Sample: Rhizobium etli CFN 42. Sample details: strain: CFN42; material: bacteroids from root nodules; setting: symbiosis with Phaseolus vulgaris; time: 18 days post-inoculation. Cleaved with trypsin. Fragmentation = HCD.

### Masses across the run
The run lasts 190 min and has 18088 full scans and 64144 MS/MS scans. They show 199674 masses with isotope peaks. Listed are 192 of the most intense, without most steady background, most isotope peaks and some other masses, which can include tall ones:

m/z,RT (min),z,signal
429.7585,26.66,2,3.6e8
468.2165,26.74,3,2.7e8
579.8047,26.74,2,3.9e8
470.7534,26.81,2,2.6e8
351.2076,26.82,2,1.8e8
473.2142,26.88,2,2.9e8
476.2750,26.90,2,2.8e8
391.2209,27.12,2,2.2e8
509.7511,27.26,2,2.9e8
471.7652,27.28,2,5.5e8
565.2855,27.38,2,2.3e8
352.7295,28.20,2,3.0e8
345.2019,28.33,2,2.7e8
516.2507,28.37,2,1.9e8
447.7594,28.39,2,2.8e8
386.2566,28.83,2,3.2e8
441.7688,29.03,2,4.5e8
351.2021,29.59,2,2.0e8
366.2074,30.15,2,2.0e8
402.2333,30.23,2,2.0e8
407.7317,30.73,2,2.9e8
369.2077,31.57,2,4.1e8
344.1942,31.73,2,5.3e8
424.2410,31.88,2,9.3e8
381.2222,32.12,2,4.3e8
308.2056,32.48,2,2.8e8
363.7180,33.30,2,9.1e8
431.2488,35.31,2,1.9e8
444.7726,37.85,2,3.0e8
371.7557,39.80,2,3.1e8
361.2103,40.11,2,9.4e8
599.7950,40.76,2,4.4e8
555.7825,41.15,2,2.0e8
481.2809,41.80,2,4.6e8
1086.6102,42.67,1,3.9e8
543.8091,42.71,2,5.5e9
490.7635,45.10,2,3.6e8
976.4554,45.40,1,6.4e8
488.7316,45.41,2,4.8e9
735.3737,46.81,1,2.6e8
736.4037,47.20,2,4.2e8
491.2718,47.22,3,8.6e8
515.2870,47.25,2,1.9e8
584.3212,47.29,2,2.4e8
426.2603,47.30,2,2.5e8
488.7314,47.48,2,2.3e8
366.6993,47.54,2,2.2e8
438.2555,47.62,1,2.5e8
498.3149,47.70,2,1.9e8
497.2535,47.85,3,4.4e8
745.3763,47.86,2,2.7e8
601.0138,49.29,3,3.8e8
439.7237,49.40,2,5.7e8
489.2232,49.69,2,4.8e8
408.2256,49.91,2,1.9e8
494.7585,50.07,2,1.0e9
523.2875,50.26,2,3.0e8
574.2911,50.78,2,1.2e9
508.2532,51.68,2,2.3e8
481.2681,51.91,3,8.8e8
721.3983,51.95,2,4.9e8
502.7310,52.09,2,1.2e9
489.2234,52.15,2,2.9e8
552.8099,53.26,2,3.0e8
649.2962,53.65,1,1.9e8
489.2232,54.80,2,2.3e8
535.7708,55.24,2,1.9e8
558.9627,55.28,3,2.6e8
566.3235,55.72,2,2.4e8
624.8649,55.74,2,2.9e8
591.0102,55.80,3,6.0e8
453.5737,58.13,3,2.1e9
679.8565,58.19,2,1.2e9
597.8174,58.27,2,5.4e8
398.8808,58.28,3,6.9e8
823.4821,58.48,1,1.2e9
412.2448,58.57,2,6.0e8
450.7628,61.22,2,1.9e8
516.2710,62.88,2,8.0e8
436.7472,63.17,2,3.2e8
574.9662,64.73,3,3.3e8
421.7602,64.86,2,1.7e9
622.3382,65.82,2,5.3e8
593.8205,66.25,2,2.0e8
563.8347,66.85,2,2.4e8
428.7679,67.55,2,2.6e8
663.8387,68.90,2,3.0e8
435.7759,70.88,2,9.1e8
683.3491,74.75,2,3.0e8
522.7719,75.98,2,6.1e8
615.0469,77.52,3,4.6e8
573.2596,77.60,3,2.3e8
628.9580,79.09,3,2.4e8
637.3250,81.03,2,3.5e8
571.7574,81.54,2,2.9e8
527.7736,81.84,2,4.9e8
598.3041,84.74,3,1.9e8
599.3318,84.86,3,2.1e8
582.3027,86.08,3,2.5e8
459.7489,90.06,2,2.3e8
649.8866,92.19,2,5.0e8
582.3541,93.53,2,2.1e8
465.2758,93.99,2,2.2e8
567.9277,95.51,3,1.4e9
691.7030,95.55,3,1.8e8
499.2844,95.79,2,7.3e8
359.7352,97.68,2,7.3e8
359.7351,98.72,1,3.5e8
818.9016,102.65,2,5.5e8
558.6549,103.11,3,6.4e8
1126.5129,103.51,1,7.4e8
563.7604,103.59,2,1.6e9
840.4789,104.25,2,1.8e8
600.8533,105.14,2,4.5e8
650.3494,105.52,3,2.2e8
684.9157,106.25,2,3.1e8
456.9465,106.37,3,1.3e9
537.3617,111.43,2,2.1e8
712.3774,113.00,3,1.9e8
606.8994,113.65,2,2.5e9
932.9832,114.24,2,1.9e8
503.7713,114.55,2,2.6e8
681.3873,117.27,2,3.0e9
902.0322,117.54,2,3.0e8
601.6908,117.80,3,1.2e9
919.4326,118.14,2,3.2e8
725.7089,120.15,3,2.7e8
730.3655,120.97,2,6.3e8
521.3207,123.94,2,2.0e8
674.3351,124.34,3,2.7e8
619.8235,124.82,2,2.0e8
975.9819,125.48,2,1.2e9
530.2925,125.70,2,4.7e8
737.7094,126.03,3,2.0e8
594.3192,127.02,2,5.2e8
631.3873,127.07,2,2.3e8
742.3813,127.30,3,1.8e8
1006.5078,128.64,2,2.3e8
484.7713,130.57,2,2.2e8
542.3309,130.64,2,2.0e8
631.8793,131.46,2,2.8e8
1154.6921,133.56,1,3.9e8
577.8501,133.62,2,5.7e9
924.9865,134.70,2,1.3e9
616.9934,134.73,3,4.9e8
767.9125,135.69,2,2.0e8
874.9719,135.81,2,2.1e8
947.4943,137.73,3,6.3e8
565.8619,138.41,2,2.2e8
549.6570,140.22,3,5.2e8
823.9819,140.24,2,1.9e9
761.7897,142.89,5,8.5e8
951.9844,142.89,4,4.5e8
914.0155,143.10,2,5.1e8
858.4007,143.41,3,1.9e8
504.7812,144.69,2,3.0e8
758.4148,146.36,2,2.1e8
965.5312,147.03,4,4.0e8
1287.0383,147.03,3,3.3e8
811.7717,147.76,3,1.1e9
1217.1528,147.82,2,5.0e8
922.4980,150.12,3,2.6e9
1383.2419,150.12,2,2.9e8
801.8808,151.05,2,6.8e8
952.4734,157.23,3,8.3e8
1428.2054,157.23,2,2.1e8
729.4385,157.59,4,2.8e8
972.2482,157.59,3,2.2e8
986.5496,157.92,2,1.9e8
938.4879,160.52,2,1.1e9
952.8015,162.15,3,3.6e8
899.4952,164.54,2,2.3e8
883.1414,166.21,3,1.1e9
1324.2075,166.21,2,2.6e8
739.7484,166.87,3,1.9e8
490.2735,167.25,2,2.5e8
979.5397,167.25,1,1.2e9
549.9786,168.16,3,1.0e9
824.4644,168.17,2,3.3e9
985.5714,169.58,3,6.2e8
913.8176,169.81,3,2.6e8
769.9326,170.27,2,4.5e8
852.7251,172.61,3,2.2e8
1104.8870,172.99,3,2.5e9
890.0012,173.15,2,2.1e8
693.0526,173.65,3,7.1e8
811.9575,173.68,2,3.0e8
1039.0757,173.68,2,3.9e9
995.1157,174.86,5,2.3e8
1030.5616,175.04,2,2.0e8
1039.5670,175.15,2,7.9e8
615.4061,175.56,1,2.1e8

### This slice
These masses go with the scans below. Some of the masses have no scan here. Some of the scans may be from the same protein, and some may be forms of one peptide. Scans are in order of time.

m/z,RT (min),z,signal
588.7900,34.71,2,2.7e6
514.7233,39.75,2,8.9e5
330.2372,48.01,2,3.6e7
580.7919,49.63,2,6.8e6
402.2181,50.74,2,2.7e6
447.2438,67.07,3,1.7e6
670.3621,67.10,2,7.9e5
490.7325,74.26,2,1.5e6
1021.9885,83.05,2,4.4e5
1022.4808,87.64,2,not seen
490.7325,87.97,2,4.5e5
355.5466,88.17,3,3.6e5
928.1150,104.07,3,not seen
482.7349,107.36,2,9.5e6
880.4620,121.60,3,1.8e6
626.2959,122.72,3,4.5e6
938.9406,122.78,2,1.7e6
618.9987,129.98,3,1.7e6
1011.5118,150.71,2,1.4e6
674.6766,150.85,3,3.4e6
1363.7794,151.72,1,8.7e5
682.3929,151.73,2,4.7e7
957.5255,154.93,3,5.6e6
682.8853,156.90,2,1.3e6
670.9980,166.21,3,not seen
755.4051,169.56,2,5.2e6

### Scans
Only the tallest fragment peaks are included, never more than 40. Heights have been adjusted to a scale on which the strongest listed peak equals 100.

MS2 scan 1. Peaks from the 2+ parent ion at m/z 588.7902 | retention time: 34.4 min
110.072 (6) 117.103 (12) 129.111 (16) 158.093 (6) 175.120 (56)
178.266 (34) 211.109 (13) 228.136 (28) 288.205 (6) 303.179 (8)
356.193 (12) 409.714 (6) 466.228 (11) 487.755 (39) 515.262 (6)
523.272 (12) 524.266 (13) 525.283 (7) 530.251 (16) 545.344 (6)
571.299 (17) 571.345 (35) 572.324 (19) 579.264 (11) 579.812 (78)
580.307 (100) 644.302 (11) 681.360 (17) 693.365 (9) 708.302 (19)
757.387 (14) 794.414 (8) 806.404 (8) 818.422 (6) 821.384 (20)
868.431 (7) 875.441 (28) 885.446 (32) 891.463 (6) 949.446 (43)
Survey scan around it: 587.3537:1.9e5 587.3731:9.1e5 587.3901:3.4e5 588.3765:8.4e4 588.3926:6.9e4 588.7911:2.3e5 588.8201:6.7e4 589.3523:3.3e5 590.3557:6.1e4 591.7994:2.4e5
Annotated peaks: y1 +R 175.120; y4 +EQM(ox) 579.264; y5 +E 708.302; y6 +L 821.384; y7 +Q 949.446; b2 +VQ 228.136; b3 +Q 356.193; y1-NH3 158.093; y4-CH4SO 515.262; y5-CH4SO 644.302; y6-CH4SO 757.387; y7-CH4SO 885.446; y8-H2O++ 530.251; b2-NH3 211.109; b5-H2O 580.307
Best candidate: VQQLEEQM(ox)R
Estimated confidence: almost certain
Source protein: Cell division coordinator CpoB (cpoB, A0AAN1ELH0)

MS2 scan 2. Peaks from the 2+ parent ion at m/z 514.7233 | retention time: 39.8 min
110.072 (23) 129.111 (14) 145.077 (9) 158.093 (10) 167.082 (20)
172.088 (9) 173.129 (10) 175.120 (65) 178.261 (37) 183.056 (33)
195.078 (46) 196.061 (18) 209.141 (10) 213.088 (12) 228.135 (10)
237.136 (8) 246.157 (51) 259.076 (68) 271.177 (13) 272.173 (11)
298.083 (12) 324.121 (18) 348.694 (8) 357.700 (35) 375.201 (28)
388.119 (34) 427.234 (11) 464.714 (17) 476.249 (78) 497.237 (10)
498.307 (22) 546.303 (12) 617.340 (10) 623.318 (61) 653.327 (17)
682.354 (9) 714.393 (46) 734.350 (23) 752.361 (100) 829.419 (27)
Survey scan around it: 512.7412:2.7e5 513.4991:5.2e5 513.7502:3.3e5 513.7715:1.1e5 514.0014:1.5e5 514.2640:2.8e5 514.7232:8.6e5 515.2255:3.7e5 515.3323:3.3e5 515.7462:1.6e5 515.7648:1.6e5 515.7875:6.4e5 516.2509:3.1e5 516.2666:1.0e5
Annotated peaks: y1 +R 175.120; y2 +A 246.157; y3 +E 375.201; y4 +T 476.249; y5 +F 623.318; y6 +E 752.361; y1-NH3 158.093; y6-H2O 734.350; b2-CH4SO 213.088; b2-H2O 259.076; b3-H2O 388.119
Best candidate: EM(ox)EFTEAR
Estimated confidence: almost certain
Source protein: Competence-damage associated protein (Nucleotide-utilizing enzyme related tomolybdopterin-biosynthesis enzyme MoeA) (cinA1, Q2K9D5)

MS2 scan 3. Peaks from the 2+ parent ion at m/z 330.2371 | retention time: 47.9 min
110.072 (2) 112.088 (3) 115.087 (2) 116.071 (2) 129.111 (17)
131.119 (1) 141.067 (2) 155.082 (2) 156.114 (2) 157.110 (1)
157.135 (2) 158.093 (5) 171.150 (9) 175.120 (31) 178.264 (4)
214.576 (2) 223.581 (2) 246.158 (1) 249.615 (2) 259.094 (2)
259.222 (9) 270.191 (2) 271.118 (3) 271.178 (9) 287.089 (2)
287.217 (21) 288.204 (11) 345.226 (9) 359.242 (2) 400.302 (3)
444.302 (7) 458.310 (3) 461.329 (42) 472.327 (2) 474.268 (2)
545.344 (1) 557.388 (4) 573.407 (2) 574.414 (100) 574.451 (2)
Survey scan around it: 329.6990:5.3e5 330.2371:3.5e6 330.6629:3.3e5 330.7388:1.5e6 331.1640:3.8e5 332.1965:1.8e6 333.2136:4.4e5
Annotated peaks: none
Best candidate: no reliable match

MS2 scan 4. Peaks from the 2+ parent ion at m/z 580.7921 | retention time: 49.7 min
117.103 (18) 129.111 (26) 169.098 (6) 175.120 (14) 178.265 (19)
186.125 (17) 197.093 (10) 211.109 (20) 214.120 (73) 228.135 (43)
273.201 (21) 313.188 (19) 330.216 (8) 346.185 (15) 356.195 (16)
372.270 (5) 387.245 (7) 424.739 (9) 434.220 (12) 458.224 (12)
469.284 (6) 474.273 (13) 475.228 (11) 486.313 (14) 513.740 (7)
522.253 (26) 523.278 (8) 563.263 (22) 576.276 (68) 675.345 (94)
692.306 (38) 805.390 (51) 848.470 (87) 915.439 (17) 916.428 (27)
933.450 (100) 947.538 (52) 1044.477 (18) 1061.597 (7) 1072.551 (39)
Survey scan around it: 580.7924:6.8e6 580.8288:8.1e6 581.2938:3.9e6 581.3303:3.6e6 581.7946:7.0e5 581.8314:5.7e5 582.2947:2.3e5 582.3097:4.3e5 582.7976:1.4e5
Relative to scan 1, this peptide measures about 16.00 Da lighter. The peaks in common include scan 1's b2, b3 and y1. Moved by the same mass: that scan's y4 to 563.263, y5 to 692.306, y6 to 805.390, y7 to 933.450.
Annotated peaks: y1 +R 175.120; y3 +QM 434.220; y4 +E 563.263; y5 +E 692.306; y6 +L 805.390; y7 +Q 933.450; b2 +VQ 228.135; b3 +Q 356.195; b4 +L 469.284; y7-H2O 915.439; y7-NH3 916.428; y7-H2O++ 458.224; y8-NH3 1044.477; y8-H2O++ 522.253; b2-NH3 211.109
Best candidate: VQQLEEQMR
Estimated confidence: almost certain
Source protein: Cell division coordinator CpoB (cpoB, A0AAN1ELH0)

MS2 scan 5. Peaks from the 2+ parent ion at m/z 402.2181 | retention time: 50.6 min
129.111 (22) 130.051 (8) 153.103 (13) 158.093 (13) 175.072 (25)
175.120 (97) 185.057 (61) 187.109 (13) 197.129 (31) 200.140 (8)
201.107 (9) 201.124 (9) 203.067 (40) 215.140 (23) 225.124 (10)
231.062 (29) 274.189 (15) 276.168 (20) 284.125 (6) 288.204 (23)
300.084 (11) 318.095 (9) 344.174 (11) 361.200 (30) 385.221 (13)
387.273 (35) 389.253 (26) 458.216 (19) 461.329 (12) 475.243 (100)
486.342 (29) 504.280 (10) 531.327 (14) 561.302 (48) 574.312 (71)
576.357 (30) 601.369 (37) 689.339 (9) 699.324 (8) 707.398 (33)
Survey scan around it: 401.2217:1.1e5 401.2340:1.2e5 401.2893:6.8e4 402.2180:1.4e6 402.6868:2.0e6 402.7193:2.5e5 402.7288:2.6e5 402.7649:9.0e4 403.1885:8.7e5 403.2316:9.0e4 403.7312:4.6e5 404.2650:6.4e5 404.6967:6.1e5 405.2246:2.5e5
Annotated peaks: y1 +R 175.120; y2 +V 274.189; y3 +L 387.273; y4 +V 486.342; y5 +D 601.369; b2 +DS 203.067; b3 +D 318.095; y1-NH3 158.093; b2-H2O 185.057; b3-H2O 300.084; a2 175.072
Best candidate: DSDVLVR
Estimated confidence: highly likely
Source protein: Probable zinc-binding oxidoreductase protein (RHE_CH00460, Q2KD05)

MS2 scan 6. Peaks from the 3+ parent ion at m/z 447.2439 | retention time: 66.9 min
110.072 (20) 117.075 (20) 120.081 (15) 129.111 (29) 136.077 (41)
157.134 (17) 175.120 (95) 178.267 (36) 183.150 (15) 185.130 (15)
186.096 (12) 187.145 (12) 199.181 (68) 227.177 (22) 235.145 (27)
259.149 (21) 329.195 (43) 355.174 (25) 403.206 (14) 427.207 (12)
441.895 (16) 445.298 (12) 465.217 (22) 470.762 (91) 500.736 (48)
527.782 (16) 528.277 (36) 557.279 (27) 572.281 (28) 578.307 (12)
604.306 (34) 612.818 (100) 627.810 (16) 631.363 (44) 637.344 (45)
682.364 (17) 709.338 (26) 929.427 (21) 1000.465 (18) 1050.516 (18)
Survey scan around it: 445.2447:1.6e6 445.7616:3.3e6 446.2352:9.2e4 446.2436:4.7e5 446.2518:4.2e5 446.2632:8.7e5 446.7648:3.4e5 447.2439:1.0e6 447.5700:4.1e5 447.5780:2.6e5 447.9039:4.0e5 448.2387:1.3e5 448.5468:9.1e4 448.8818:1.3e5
Annotated peaks: y1 +R 175.120; y3 +GP 329.195; y5 +QD 572.281; y6 +H 709.338; y6++ 355.174; y8 +GY 929.427; y8++ 465.217; y9 +A 1000.465; y9++ 500.736; y10++ +I 557.279; b2 +LI 227.177; a2 199.181; int IA-CO 157.134; int IA 185.130; imm H 110.072; imm Y 136.077
Best candidate: LIIAGYHQDGPR
Estimated confidence: almost certain
Source protein: Oxidoreductase protein (RHE_PB00051, Q2K1X9)

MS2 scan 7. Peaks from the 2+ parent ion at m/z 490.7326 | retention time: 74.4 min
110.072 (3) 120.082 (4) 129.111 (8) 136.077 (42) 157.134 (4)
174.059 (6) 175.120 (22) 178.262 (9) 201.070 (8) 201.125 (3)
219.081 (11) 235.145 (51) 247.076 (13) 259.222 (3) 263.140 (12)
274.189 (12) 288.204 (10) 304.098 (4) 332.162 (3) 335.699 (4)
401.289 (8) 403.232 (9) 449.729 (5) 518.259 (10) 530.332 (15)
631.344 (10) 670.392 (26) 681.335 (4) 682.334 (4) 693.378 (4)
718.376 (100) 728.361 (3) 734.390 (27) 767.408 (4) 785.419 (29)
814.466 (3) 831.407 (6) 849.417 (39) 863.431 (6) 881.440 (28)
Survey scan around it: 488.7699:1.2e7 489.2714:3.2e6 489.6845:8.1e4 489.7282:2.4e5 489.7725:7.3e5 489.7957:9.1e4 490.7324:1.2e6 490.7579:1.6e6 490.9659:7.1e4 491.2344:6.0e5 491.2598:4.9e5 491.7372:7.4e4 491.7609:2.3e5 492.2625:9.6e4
Annotated peaks: y1 +R 175.120; y2 +L 288.204; y3 +L 401.289; y4 +E 530.332; y6 +GM(ox) 734.390; y7 +D 849.417; b2 +MD 247.076; b3 +G 304.098; y6-CH4SO 670.392; y7-CH4SO 785.419; y7-H2O 831.407; a2 219.081
Best candidate: MDGM(ox)ELLR
Estimated confidence: almost certain
Source protein: Transcriptional regulatory protein ChvI (chvI, Q2KE67)
Looks chimeric with: VYSLDEVR, 2+, precursor 490.76. Ions: b2 263.140; y2 274.189; y3 403.232; y4 518.259; y5 631.344; y6 718.376; y7 881.440

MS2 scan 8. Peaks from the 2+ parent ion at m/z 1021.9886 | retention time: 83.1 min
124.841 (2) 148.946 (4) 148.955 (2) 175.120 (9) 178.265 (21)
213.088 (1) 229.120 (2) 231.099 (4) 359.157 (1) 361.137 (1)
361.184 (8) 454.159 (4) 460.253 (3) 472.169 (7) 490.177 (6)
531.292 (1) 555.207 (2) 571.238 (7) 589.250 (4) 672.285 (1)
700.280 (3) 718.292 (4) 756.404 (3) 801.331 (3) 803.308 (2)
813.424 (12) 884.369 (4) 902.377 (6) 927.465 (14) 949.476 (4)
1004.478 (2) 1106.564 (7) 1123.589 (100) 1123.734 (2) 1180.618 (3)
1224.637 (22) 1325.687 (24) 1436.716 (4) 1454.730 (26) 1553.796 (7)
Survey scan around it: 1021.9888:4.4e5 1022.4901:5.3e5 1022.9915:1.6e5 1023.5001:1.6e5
Annotated peaks: y1 +R 175.120; y3 +AD 361.184; y4 +V 460.253; y5 +A 531.292; y7 +PQ 756.404; y8 +G 813.424; y9 +N 927.465; y11 +PV 1123.589; y12 +T 1224.637; y13 +T 1325.687; y14 +E 1454.730; y15 +V 1553.796; b4 361.137; b5 +E 490.177; b6 +V 589.250; b7 +E 718.292; y11-NH3 1106.564; y14-H2O 1436.716; b5-H2O 472.169; b6-H2O 571.238; b7-H2O 700.280; b8-H2O 801.331; b9-H2O 902.377; int TE-H2O 213.088; int EV 229.120; int TE 231.099
Best candidate: GSDTEVETTPVNGPQAVADR
Estimated confidence: almost certain
Source protein: Peptide chain release factor 3 (prfC, Q2KDD3)

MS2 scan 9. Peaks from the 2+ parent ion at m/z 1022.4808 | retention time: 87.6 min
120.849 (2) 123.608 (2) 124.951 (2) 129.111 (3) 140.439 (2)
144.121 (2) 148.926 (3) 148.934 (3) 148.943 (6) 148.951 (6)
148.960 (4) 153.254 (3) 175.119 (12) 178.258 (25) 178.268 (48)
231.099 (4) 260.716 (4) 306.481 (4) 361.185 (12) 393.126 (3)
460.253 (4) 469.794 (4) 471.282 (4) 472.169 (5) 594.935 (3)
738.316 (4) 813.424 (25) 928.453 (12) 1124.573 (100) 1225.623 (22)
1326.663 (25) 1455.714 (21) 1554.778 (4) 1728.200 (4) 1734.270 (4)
Against scan 8, this peptide measures about 0.98 Da heavier. Shared peaks include that scan's y1, y3, y4 and y8. Shifted by that mass: that scan's y9 to 928.453, y11 to 1124.573, y12 to 1225.623, y13 to 1326.663, y14 to 1455.714.
Annotated peaks: y1 +R 175.119; y3 +AD 361.185; y4 +V 460.253; y8 813.424; y9 +N(deam) 928.453; y11 +PV 1124.573; y12 +T 1225.623; y13 +T 1326.663; y14 +E 1455.714; y15 +V 1554.778; b5-H2O 472.169; int TE 231.099
Best candidate: GSDTEVETTPVN(deam)GPQAVADR
Estimated confidence: almost certain
Source protein: Peptide chain release factor 3 (prfC, Q2KDD3)

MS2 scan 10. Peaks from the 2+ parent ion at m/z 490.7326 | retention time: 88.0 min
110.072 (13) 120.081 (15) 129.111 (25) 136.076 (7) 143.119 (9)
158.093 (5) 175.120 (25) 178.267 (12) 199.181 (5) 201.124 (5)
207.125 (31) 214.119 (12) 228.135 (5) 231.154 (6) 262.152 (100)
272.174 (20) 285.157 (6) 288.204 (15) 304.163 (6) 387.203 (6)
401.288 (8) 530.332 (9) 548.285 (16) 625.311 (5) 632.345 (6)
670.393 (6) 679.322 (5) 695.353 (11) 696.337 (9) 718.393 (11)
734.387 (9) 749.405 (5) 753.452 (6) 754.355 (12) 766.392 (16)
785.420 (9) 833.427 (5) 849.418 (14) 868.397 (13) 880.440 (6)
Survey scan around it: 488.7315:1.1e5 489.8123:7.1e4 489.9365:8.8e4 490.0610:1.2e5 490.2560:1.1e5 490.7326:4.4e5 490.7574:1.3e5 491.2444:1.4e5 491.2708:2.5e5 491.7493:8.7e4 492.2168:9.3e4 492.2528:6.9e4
The same precursor as scan 7, but 14 min later. Shared peaks include scan 7's y1, y2, y3, y4, y6 and y7.
Annotated peaks: y1 +R 175.120; y2 +L 288.204; y3 +L 401.288; y4 +E 530.332; y6 +GM(ox) 734.387; y7 +D 849.418; y1-NH3 158.093; y6-CH4SO 670.393; y7-CH4SO 785.420
Best candidate: MDGM(ox)ELLR
Estimated confidence: more likely than not
Lower-ranked matches: M(ox)DGMELLR (less likely)
Positional isomers that this scan does not fully resolve.
Source protein: Transcriptional regulatory protein ChvI (chvI, Q2KE67)
Looks chimeric with: VNAFFEPR, 2+, precursor 490.25. Ions: b2 214.119; y2 272.174; b3 285.157; y4 548.285; y5 695.353; y6 766.392; y7 880.440

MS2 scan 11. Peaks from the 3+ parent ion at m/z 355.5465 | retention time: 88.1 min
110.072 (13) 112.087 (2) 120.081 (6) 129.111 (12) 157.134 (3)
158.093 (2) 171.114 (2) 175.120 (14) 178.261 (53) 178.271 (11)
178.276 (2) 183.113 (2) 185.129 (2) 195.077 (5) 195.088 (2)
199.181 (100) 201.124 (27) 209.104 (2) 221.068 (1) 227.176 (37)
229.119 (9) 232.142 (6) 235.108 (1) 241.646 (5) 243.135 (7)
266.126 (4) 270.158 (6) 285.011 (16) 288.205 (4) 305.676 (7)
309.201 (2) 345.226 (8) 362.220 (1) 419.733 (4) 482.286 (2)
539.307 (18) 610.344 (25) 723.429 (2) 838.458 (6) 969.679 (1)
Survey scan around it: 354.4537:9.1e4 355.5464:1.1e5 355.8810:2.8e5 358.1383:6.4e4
Annotated peaks: y1 +R 175.120; y2 +G 232.142; y3 +L 345.226; y4 +H 482.286; y4++ 241.646; y5 +G 539.307; y5++ 270.158; y6 +A 610.344; y6++ 305.676; y7 +L 723.429; y7++ 362.220; y8 +D 838.458; y8++ 419.733; b2 +IL 227.176; y1-NH3 158.093; a2 199.181; int LA-CO 157.134; int LG 171.114; int LA 185.129; int GH 195.088; int LD-CO 201.124; int LD 229.119; int AGH 266.126; imm H 110.072; imm R-NH3 112.087
Best candidate: ILDLAGHLGR
Estimated confidence: almost certain
Source protein: Hypothetical conserved protein (RHE_CH01256, Q2KAS5)

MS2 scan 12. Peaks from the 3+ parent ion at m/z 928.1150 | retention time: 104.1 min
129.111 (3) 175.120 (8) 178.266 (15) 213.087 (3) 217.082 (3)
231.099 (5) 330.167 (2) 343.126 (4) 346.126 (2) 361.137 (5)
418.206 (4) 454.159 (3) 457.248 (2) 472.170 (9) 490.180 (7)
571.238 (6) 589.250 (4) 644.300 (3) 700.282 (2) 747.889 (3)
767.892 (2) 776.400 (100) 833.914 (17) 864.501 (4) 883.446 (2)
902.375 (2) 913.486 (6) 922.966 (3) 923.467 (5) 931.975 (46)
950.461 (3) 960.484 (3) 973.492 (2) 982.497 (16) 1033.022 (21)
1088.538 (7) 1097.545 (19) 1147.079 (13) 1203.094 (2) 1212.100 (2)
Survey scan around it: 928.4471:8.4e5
Compared with scan 8, the neutral mass is about 739.36 Da heavier. Recurring here: scan 8's b4, b5, b6 and y1.
Annotated peaks: y1 +R 175.120; y3 +NE 418.206; y5 +PE 644.300; y7 +RL 913.486; y7++ 457.248; y13++ 747.889; y14++ +G 776.400; y15++ +N(deam) 833.914; y16++ +V 883.446; y17++ +P 931.975; y18++ +T 982.497; y19++ +T 1033.022; y20++ +E 1097.545; y21++ +V 1147.079; b4 361.137; b5 +E 490.180; b6 +V 589.250; y14-NH3++ 767.892; y17-H2O++ 922.966; y17-NH3++ 923.467; y18-H2O++ 973.492; y20-H2O++ 1088.538; y22-NH3++ 1203.094; b4-H2O 343.126; b5-H2O 472.170; b6-H2O 571.238; b7-H2O 700.282; b9-H2O 902.375; int TE-H2O 213.087; int DT 217.082; int TE 231.099; int TEV 330.167; int DTE 346.126
Best candidate: GSDTEVETTPVN(deam)GPQAVADRLPENER
Estimated confidence: almost certain
Source protein: Peptide chain release factor 3 (prfC, Q2KDD3)

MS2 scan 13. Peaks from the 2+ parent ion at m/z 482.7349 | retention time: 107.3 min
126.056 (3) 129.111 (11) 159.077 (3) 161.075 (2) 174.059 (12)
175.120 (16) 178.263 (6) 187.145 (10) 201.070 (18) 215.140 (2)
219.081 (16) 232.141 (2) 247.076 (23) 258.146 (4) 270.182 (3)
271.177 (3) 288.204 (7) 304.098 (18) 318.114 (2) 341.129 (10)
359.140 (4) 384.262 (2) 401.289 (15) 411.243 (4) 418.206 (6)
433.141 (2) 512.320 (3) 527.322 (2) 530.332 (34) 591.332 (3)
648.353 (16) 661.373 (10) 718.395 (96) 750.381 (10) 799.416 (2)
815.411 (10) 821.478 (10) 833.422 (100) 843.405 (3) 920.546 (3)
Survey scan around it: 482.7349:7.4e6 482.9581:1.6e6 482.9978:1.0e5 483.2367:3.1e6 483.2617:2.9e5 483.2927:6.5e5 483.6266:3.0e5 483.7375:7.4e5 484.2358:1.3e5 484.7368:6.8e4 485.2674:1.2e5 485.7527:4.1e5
Compared with scan 7, the neutral mass is about 16.00 Da lighter. Shared peaks include scan 7's b2, b3, y1, y2, y3 and y4. Shifted by that mass: scan 7's y6 to 718.395, y7 to 833.422.
Annotated peaks: y1 +R 175.120; y2 +L 288.204; y3 +L 401.289; y4 +E 530.332; y5 +M 661.373; y6 +G 718.395; y7 +D 833.422; b2 +MD 247.076; b3 +G 304.098; y2-NH3 271.177; y3-NH3 384.262; y4-H2O 512.320; y7-H2O 815.411; a2 219.081; int GME 318.114; int DGME 433.141
Best candidate: MDGMELLR
Estimated confidence: almost certain
Source protein: Transcriptional regulatory protein ChvI (chvI, Q2KE67)

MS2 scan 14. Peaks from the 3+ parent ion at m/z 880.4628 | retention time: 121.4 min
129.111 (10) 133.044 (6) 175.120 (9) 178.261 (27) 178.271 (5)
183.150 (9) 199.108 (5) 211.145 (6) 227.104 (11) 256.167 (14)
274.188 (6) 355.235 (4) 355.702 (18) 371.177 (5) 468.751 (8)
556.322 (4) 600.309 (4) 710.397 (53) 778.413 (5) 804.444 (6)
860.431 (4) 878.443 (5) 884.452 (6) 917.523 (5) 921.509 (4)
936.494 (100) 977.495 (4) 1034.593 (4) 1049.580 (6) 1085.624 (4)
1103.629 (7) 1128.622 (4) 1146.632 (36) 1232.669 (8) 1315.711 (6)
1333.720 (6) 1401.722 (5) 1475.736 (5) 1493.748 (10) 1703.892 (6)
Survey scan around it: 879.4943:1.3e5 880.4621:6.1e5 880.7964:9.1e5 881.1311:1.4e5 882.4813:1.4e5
Annotated peaks: y1 +R 175.120; y2 +V 274.188; y5 +PGQ 556.322; y7 +PG 710.397; y7++ 355.702; y9 +PE 936.494; y9++ 468.751; y10 +L 1049.580; y11 +P 1146.632; b3 +AAI 256.167; b4 +V 355.235; b9 804.444; b10 +I 917.523; b12 +SV 1103.629; b13 +E 1232.669; b14 +T 1333.720; b15 +C(cam) 1493.748; b17 +PL 1703.892; y11-H2O 1128.622; b12-H2O 1085.624; b14-H2O 1315.711; b15-H2O 1475.736; int PL-CO 183.150; int PE-CO 199.108; int PL 211.145; int PE 227.104; int C(cam)PL 371.177; imm C(cam) 133.044
Best candidate: AAIVTGPGHISVETC(cam)PLPEPGPGQVR
Estimated confidence: almost certain
Source protein: Oxidoreductase protein (RHE_PB00051, Q2K1X9)

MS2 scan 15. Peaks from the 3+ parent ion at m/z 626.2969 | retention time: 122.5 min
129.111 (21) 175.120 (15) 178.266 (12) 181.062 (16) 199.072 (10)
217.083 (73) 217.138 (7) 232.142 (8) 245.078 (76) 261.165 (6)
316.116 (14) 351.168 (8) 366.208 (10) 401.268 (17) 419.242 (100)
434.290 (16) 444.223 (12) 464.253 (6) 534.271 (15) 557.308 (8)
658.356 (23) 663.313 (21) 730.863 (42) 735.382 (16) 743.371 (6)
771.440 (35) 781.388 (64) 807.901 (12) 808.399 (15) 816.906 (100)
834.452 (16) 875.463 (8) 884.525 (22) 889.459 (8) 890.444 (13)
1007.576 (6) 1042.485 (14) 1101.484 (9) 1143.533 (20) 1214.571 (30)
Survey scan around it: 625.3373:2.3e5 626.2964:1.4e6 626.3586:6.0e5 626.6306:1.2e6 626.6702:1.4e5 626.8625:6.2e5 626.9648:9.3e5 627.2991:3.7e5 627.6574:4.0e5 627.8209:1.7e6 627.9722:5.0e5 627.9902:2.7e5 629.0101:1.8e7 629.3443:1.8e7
Annotated peaks: y1 +R 175.120; y3 +PF 419.242; y4 +D 534.271; y5 +E 663.313; y7 +NL 890.444; y12++ 730.863; y13++ +T 781.388; y14++ +A 816.906; b2 +DE 245.078; b3 +A 316.116; b10 1101.484; b11 +L 1214.571; y14-H2O++ 807.901; y14-NH3++ 808.399; a2 217.083
Best candidate: DEATGERLDNLEDPFR
Estimated confidence: almost certain
Source protein: Succinate dehydrogenase iron-sulfur subunit (sdhB, Q2K3E6)
Looks chimeric with: NGPVILTLPDGR, 2+, precursor 626.36. Ions: y2 232.142; y4 444.223; y5 557.308; y6 658.356; y7 771.440; y8 884.525

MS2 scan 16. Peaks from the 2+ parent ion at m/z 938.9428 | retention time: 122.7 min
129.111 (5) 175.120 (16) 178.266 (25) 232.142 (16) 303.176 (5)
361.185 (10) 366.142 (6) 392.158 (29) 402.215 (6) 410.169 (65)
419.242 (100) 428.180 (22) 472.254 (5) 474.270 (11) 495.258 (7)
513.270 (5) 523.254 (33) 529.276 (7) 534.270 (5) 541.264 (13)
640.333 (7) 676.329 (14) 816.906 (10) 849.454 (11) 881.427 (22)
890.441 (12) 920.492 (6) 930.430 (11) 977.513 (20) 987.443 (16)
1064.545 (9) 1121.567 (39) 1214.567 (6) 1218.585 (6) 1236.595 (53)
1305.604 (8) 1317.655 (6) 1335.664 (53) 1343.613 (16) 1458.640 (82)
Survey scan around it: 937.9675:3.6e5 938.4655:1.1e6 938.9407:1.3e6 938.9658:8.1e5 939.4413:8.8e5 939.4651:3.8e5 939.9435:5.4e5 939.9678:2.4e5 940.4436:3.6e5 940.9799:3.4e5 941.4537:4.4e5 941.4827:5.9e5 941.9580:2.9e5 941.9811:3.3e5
Same neutral mass as scan 15, at another charge and at about the same time. Shared peaks include that scan's b11, y1, y3, y4, y7 and y14++.
Annotated peaks: y1 +R 175.120; y3 +PF 419.242; y4 +D 534.270; y7 +NLE 890.441; y14++ 816.906; y15++ +E 881.427; b9 987.443; b11 +NL 1214.567; b12 +E 1343.613; b13 +D 1458.640; y3-NH3 402.215; precursor-NH3++ 930.430
Best candidate: DEATGERLDNLEDPFR
Estimated confidence: highly likely
Source protein: Succinate dehydrogenase iron-sulfur subunit (sdhB, Q2K3E6)

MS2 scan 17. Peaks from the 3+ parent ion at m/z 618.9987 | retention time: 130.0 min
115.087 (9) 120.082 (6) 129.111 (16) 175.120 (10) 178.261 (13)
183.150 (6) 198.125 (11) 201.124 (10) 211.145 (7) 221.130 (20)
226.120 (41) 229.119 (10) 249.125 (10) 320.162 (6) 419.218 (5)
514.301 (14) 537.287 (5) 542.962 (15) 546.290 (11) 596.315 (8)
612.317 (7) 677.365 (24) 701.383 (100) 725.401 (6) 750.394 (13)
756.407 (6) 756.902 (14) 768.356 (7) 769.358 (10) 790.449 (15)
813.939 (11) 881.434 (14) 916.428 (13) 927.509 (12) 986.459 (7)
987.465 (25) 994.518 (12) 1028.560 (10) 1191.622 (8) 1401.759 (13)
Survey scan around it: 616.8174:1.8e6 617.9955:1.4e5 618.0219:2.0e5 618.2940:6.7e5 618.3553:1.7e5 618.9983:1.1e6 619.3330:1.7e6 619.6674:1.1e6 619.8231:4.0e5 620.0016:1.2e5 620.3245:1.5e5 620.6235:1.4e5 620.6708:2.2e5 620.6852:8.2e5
Annotated peaks: y1 +R 175.120; y4 +PLE 514.301; y5 +Y 677.365; y6 +I 790.449; y7 +H 927.509; y8 +T 1028.560; y9 +Y 1191.622; y9++ 596.315; y11 +PL 1401.759; y11++ 701.383; y13++ +PQ 813.939; y13+++ 542.962; b2 +ID 229.119; y12-H2O++ 756.407; y12-NH3++ 756.902; a2 201.124; int PL-CO 183.150; int PQ-CO 198.125; int PL 211.145; int PQ 226.120; int PLYTH 612.317; int PLYTHI 725.401
Best candidate: IDPQPLYTHIYPLER
Estimated confidence: almost certain
Source protein: Oxidoreductase protein (RHE_PB00051, Q2K1X9)

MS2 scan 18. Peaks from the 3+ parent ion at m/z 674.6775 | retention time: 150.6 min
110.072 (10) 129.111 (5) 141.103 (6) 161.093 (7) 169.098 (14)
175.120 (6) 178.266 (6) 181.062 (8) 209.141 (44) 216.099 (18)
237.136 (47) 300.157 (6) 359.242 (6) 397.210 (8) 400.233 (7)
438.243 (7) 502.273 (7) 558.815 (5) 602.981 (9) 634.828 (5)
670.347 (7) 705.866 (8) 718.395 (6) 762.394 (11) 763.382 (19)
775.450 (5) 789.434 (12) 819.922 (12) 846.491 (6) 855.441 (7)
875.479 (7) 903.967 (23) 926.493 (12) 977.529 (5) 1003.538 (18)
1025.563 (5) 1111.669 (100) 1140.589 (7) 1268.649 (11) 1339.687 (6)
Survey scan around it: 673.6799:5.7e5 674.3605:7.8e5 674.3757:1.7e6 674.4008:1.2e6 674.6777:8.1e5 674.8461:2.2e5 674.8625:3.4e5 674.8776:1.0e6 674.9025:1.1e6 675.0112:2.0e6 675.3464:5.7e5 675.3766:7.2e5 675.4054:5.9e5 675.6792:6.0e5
Annotated peaks: y1 +R 175.120; y3 +AI 359.242; y6 +MID 718.395; y7 +A 789.434; y8 +H 926.493; y9 +V 1025.563; y10 +D 1140.589; y12 +GA 1268.649; y12++ 634.828; y13 +A 1339.687; y13++ 670.347; y14++ +A 705.866; y15++ +D 763.382; y16++ +I 819.922; y17++ +A 855.441; y18++ +P 903.967; y18+++ 602.981; b2 +SQ 216.099; int PAID 397.210; imm H 110.072
Best candidate: SQPAIDAAGADVHAMIDAIR
Estimated confidence: almost certain
Source protein: Competence-damage associated protein (Nucleotide-utilizing enzyme related tomolybdopterin-biosynthesis enzyme MoeA) (cinA1, Q2K9D5)
Looks chimeric with: DALAMAYLVPQR, 2+, precursor 674.36. Ions: b3 300.157; y3 400.233; y6 775.450; y7 846.491; y8 977.529

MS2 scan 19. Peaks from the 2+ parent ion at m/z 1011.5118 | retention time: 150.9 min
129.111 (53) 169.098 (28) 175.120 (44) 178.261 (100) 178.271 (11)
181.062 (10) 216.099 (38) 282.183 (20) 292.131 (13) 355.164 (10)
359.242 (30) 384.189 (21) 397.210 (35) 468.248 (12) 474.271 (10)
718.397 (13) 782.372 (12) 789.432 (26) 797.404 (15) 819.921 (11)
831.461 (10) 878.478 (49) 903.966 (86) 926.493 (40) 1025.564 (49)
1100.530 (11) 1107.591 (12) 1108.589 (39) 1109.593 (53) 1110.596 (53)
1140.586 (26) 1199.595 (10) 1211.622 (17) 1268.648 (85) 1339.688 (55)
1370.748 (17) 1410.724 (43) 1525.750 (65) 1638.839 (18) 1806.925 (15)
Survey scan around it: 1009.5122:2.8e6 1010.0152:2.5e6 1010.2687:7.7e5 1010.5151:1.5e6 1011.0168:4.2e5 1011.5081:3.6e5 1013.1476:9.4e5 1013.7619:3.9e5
Same neutral mass as scan 18, in a different charge state and at about the same time. Recurring here: scan 18's y7, y8, y9, y10, y12, y13, y16++ and y18++.
Annotated peaks: y1 +R 175.120; y3 +AI 359.242; y4 +D 474.271; y6 +MI 718.397; y7 +A 789.432; y8 +H 926.493; y9 +V 1025.564; y10 +D 1140.586; y11 +A 1211.622; y12 +G 1268.648; y13 +A 1339.688; y14 +A 1410.724; y15 +D 1525.750; y16 +I 1638.839; y16++ 819.921; y18 +PA 1806.925; y18++ 903.966; b2 +SQ 216.099; b4 +PA 384.189; int PA 169.098; int PAI 282.183; int PAID 397.210; int PAIDA 468.248
Best candidate: SQPAIDAAGADVHAMIDAIR
Estimated confidence: almost certain
Source protein: Competence-damage associated protein (Nucleotide-utilizing enzyme related tomolybdopterin-biosynthesis enzyme MoeA) (cinA1, Q2K9D5)

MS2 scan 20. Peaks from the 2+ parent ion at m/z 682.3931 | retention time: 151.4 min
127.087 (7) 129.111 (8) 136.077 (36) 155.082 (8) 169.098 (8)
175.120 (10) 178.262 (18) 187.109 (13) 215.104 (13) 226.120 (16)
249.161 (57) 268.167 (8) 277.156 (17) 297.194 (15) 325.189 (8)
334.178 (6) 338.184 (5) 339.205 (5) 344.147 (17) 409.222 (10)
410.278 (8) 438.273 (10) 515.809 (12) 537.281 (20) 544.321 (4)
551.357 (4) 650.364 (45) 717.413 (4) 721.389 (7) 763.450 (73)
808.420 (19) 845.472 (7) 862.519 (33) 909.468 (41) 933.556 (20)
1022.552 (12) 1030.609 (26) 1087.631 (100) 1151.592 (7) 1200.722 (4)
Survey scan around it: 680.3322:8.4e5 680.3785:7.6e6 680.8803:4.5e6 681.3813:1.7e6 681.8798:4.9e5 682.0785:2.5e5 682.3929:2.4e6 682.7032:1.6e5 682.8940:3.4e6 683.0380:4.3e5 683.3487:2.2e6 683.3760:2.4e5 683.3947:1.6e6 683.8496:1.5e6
Annotated peaks: y1 +R 175.120; y2 +Y 338.184; y3 +A 409.222; y4 +Q 537.281; y5 +L 650.364; y6 +L 763.450; y7 +V 862.519; y8 +A 933.556; y9 +P 1030.609; y9++ 515.809; y10 +G 1087.631; y10++ 544.321; y11 +L 1200.722; b2 +YL 277.156; b3 +G 334.178; a2 249.161; int GP-CO 127.087; int GP 155.082; int PA 169.098; int GPA 226.120; int LGP 268.167; int GPAV 325.189; int LGPA 339.205; imm Y 136.077
Best candidate: YLGPAVLLQAYR
Estimated confidence: almost certain
Source protein: Succinate dehydrogenase iron-sulfur subunit (sdhB, Q2K3E6)
Looks chimeric with: DVEITSASTTSVR, 2+, precursor 683.35. Ions: b2 215.104; b3 344.147; y7 721.389; y8 808.420; y9 909.468; y10 1022.552; y11 1151.592

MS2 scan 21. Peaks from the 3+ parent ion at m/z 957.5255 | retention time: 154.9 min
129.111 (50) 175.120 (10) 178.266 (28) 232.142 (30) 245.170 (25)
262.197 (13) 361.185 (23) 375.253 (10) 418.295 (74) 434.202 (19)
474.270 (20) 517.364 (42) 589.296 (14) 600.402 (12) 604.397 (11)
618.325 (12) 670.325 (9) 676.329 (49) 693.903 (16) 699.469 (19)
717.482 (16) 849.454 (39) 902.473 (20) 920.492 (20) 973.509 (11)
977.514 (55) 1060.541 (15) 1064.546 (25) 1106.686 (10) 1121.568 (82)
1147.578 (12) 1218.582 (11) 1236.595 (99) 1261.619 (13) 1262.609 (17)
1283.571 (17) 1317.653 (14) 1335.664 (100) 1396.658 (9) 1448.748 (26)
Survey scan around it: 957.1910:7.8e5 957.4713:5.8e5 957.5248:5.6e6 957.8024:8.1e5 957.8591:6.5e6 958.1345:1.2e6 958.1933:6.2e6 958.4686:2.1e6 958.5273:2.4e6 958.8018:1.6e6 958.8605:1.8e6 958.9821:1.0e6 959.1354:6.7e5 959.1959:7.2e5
Annotated peaks: none
Best candidate: unassigned

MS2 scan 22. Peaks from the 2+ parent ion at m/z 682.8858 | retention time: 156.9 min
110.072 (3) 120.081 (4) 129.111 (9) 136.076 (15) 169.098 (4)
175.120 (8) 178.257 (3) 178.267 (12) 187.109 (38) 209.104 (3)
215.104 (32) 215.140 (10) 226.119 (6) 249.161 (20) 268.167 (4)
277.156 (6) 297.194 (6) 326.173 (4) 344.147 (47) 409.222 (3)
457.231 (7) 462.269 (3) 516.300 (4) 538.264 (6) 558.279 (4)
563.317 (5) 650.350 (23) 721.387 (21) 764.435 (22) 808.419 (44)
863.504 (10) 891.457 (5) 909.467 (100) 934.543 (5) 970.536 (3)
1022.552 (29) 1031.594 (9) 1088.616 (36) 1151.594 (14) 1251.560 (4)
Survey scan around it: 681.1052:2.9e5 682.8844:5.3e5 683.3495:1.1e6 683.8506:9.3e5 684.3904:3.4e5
Against scan 20, this peptide measures about 0.99 Da heavier. Shared peaks include that scan's b2, y1 and y3. Shifted by that mass: that scan's y4 to 538.264, y6 to 764.435, y7 to 863.504, y8 to 934.543, y9 to 1031.594.
Annotated peaks: y1 +R 175.120; y3 +AY 409.222; y4 +Q(deam) 538.264; y6 +LL 764.435; y7 +V 863.504; y8 +A 934.543; y9 +P 1031.594; y9++ 516.300; y10 +G 1088.616; b2 +YL 277.156; a2 249.161; int GPA 226.119; int LGP 268.167; imm Y 136.076
Best candidate: YLGPAVLLQ(deam)AYR
Estimated confidence: almost certain
Source protein: Succinate dehydrogenase iron-sulfur subunit (sdhB, Q2K3E6)

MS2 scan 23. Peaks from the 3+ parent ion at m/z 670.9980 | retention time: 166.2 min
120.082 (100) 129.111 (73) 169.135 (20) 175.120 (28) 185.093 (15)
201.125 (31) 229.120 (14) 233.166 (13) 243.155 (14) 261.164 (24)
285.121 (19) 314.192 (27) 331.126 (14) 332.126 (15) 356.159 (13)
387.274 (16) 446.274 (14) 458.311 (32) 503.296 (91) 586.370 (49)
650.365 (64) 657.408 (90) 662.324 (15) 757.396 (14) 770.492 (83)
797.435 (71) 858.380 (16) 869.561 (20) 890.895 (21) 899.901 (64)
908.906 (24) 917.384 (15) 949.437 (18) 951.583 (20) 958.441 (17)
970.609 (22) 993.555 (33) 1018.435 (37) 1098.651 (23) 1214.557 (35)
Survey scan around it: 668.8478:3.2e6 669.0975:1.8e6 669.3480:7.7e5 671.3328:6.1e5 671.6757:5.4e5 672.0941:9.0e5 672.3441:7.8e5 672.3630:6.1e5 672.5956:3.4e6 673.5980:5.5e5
Annotated peaks: y1 +R 175.120; y4 +SAL 446.274; y5 +G 503.296; y6 +F 650.365; y7 +F 797.435; y9 +PV 993.555; b8 917.384; b9 +T 1018.435; b11 +PV 1214.557; b3-H2O 332.126; imm F 120.082
Best candidate: DSFLEGHMTPVFFGSALR
Estimated confidence: highly likely
Source protein: Peptide chain release factor 3 (prfC, Q2KDD3)

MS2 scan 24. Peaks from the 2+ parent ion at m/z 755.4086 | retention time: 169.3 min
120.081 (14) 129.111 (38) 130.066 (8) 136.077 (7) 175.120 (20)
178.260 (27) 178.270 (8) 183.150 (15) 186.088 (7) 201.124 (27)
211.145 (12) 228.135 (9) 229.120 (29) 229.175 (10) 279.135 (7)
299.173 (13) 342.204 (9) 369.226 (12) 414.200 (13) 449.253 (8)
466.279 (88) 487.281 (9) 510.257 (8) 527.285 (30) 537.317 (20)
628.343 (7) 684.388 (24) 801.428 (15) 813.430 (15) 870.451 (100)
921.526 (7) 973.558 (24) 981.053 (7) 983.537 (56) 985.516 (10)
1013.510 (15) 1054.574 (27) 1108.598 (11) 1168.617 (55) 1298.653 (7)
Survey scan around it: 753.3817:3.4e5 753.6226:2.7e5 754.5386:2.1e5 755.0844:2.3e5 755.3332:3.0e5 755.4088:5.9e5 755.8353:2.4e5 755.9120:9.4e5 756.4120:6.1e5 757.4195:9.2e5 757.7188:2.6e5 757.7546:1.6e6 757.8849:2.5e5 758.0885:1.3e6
Annotated peaks: y1 +R 175.120; y3 +PP 369.226; y4 +P 466.279; y5 +A 537.317; y6 +F 684.388; y7 +E 813.430; y8 +G 870.451; y9 +L 983.537; y10 +A 1054.574; y11 +N 1168.617; b2 +DL 229.120; b3 +I 342.204; b5 +NA 527.285; y4-NH3 449.253; b5-NH3 510.257; a2 201.124; int NA 186.088; int IN 228.135; int INA 299.173; imm F 120.081
Best candidate: DLINALGEFAPPPR
Estimated confidence: almost certain
Source protein: Peptide chain release factor 3 (prfC, Q2KDD3)

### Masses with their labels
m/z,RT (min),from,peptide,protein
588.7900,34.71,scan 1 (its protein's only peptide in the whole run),VQQLEEQM(ox)R,cpoB (rests on one peptide)
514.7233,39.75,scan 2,EM(ox)EFTEAR,cinA1
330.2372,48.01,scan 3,unknown,-
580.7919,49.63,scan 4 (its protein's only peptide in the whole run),VQQLEEQMR,cpoB (rests on one peptide)
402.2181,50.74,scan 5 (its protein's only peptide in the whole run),DSDVLVR,Probable zinc-binding oxidoreductase protein (Q2KD05) (rests on one peptide)
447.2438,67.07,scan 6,LIIAGYHQDGPR,Oxidoreductase protein (Q2K1X9)
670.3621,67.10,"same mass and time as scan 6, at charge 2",LIIAGYHQDGPR,Oxidoreductase protein (Q2K1X9)
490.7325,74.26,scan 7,MDGM(ox)ELLR,chvI
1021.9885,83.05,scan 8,GSDTEVETTPVNGPQAVADR,prfC
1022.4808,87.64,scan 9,GSDTEVETTPVN(deam)GPQAVADR,prfC
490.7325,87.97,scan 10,MDGM(ox)ELLR (site uncertain),chvI
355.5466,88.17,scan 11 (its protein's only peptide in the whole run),ILDLAGHLGR,Hypothetical conserved protein (Q2KAS5) (rests on one peptide)
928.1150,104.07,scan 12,GSDTEVETTPVN(deam)GPQAVADRLPENER,prfC
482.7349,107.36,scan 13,MDGMELLR,chvI
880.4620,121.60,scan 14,AAIVTGPGHISVETC(cam)PLPEPGPGQVR,Oxidoreductase protein (Q2K1X9)
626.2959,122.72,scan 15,DEATGERLDNLEDPFR,sdhB
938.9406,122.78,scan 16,DEATGERLDNLEDPFR,sdhB
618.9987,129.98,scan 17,IDPQPLYTHIYPLER,Oxidoreductase protein (Q2K1X9)
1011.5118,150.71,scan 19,SQPAIDAAGADVHAMIDAIR,cinA1
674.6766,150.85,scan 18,SQPAIDAAGADVHAMIDAIR,cinA1
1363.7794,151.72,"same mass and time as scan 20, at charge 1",YLGPAVLLQAYR,sdhB
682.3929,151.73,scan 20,YLGPAVLLQAYR,sdhB
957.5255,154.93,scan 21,unknown,-
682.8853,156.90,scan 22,YLGPAVLLQ(deam)AYR,sdhB
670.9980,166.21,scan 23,DSFLEGHMTPVFFGSALR,prfC
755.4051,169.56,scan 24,DLINALGEFAPPPR,prfC

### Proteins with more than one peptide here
- Scans 2, 18 and 19: 2 peptides of Competence-damage associated protein (Nucleotide-utilizing enzyme related tomolybdopterin-biosynthesis enzyme MoeA) (cinA1, Q2K9D5). These scans cover residues 113-120 and 226-245 of its 258 residues.
- Scans 6, 14 and 17: 3 peptides of Oxidoreductase protein (RHE_PB00051, Q2K1X9). These scans cover residues 14-39, 240-251 and 292-306 of its 329 residues.
- Scans 8, 9, 12, 23 and 24: 4 peptides of Peptide chain release factor 3 (prfC, Q2KDD3). These scans cover residues 191-216, 236-253 and 259-272 of its 527 residues.
- Scans 15, 16, 20 and 22: 2 peptides of Succinate dehydrogenase iron-sulfur subunit (sdhB, Q2K3E6). These scans cover residues 190-201 and 208-223 of its 259 residues.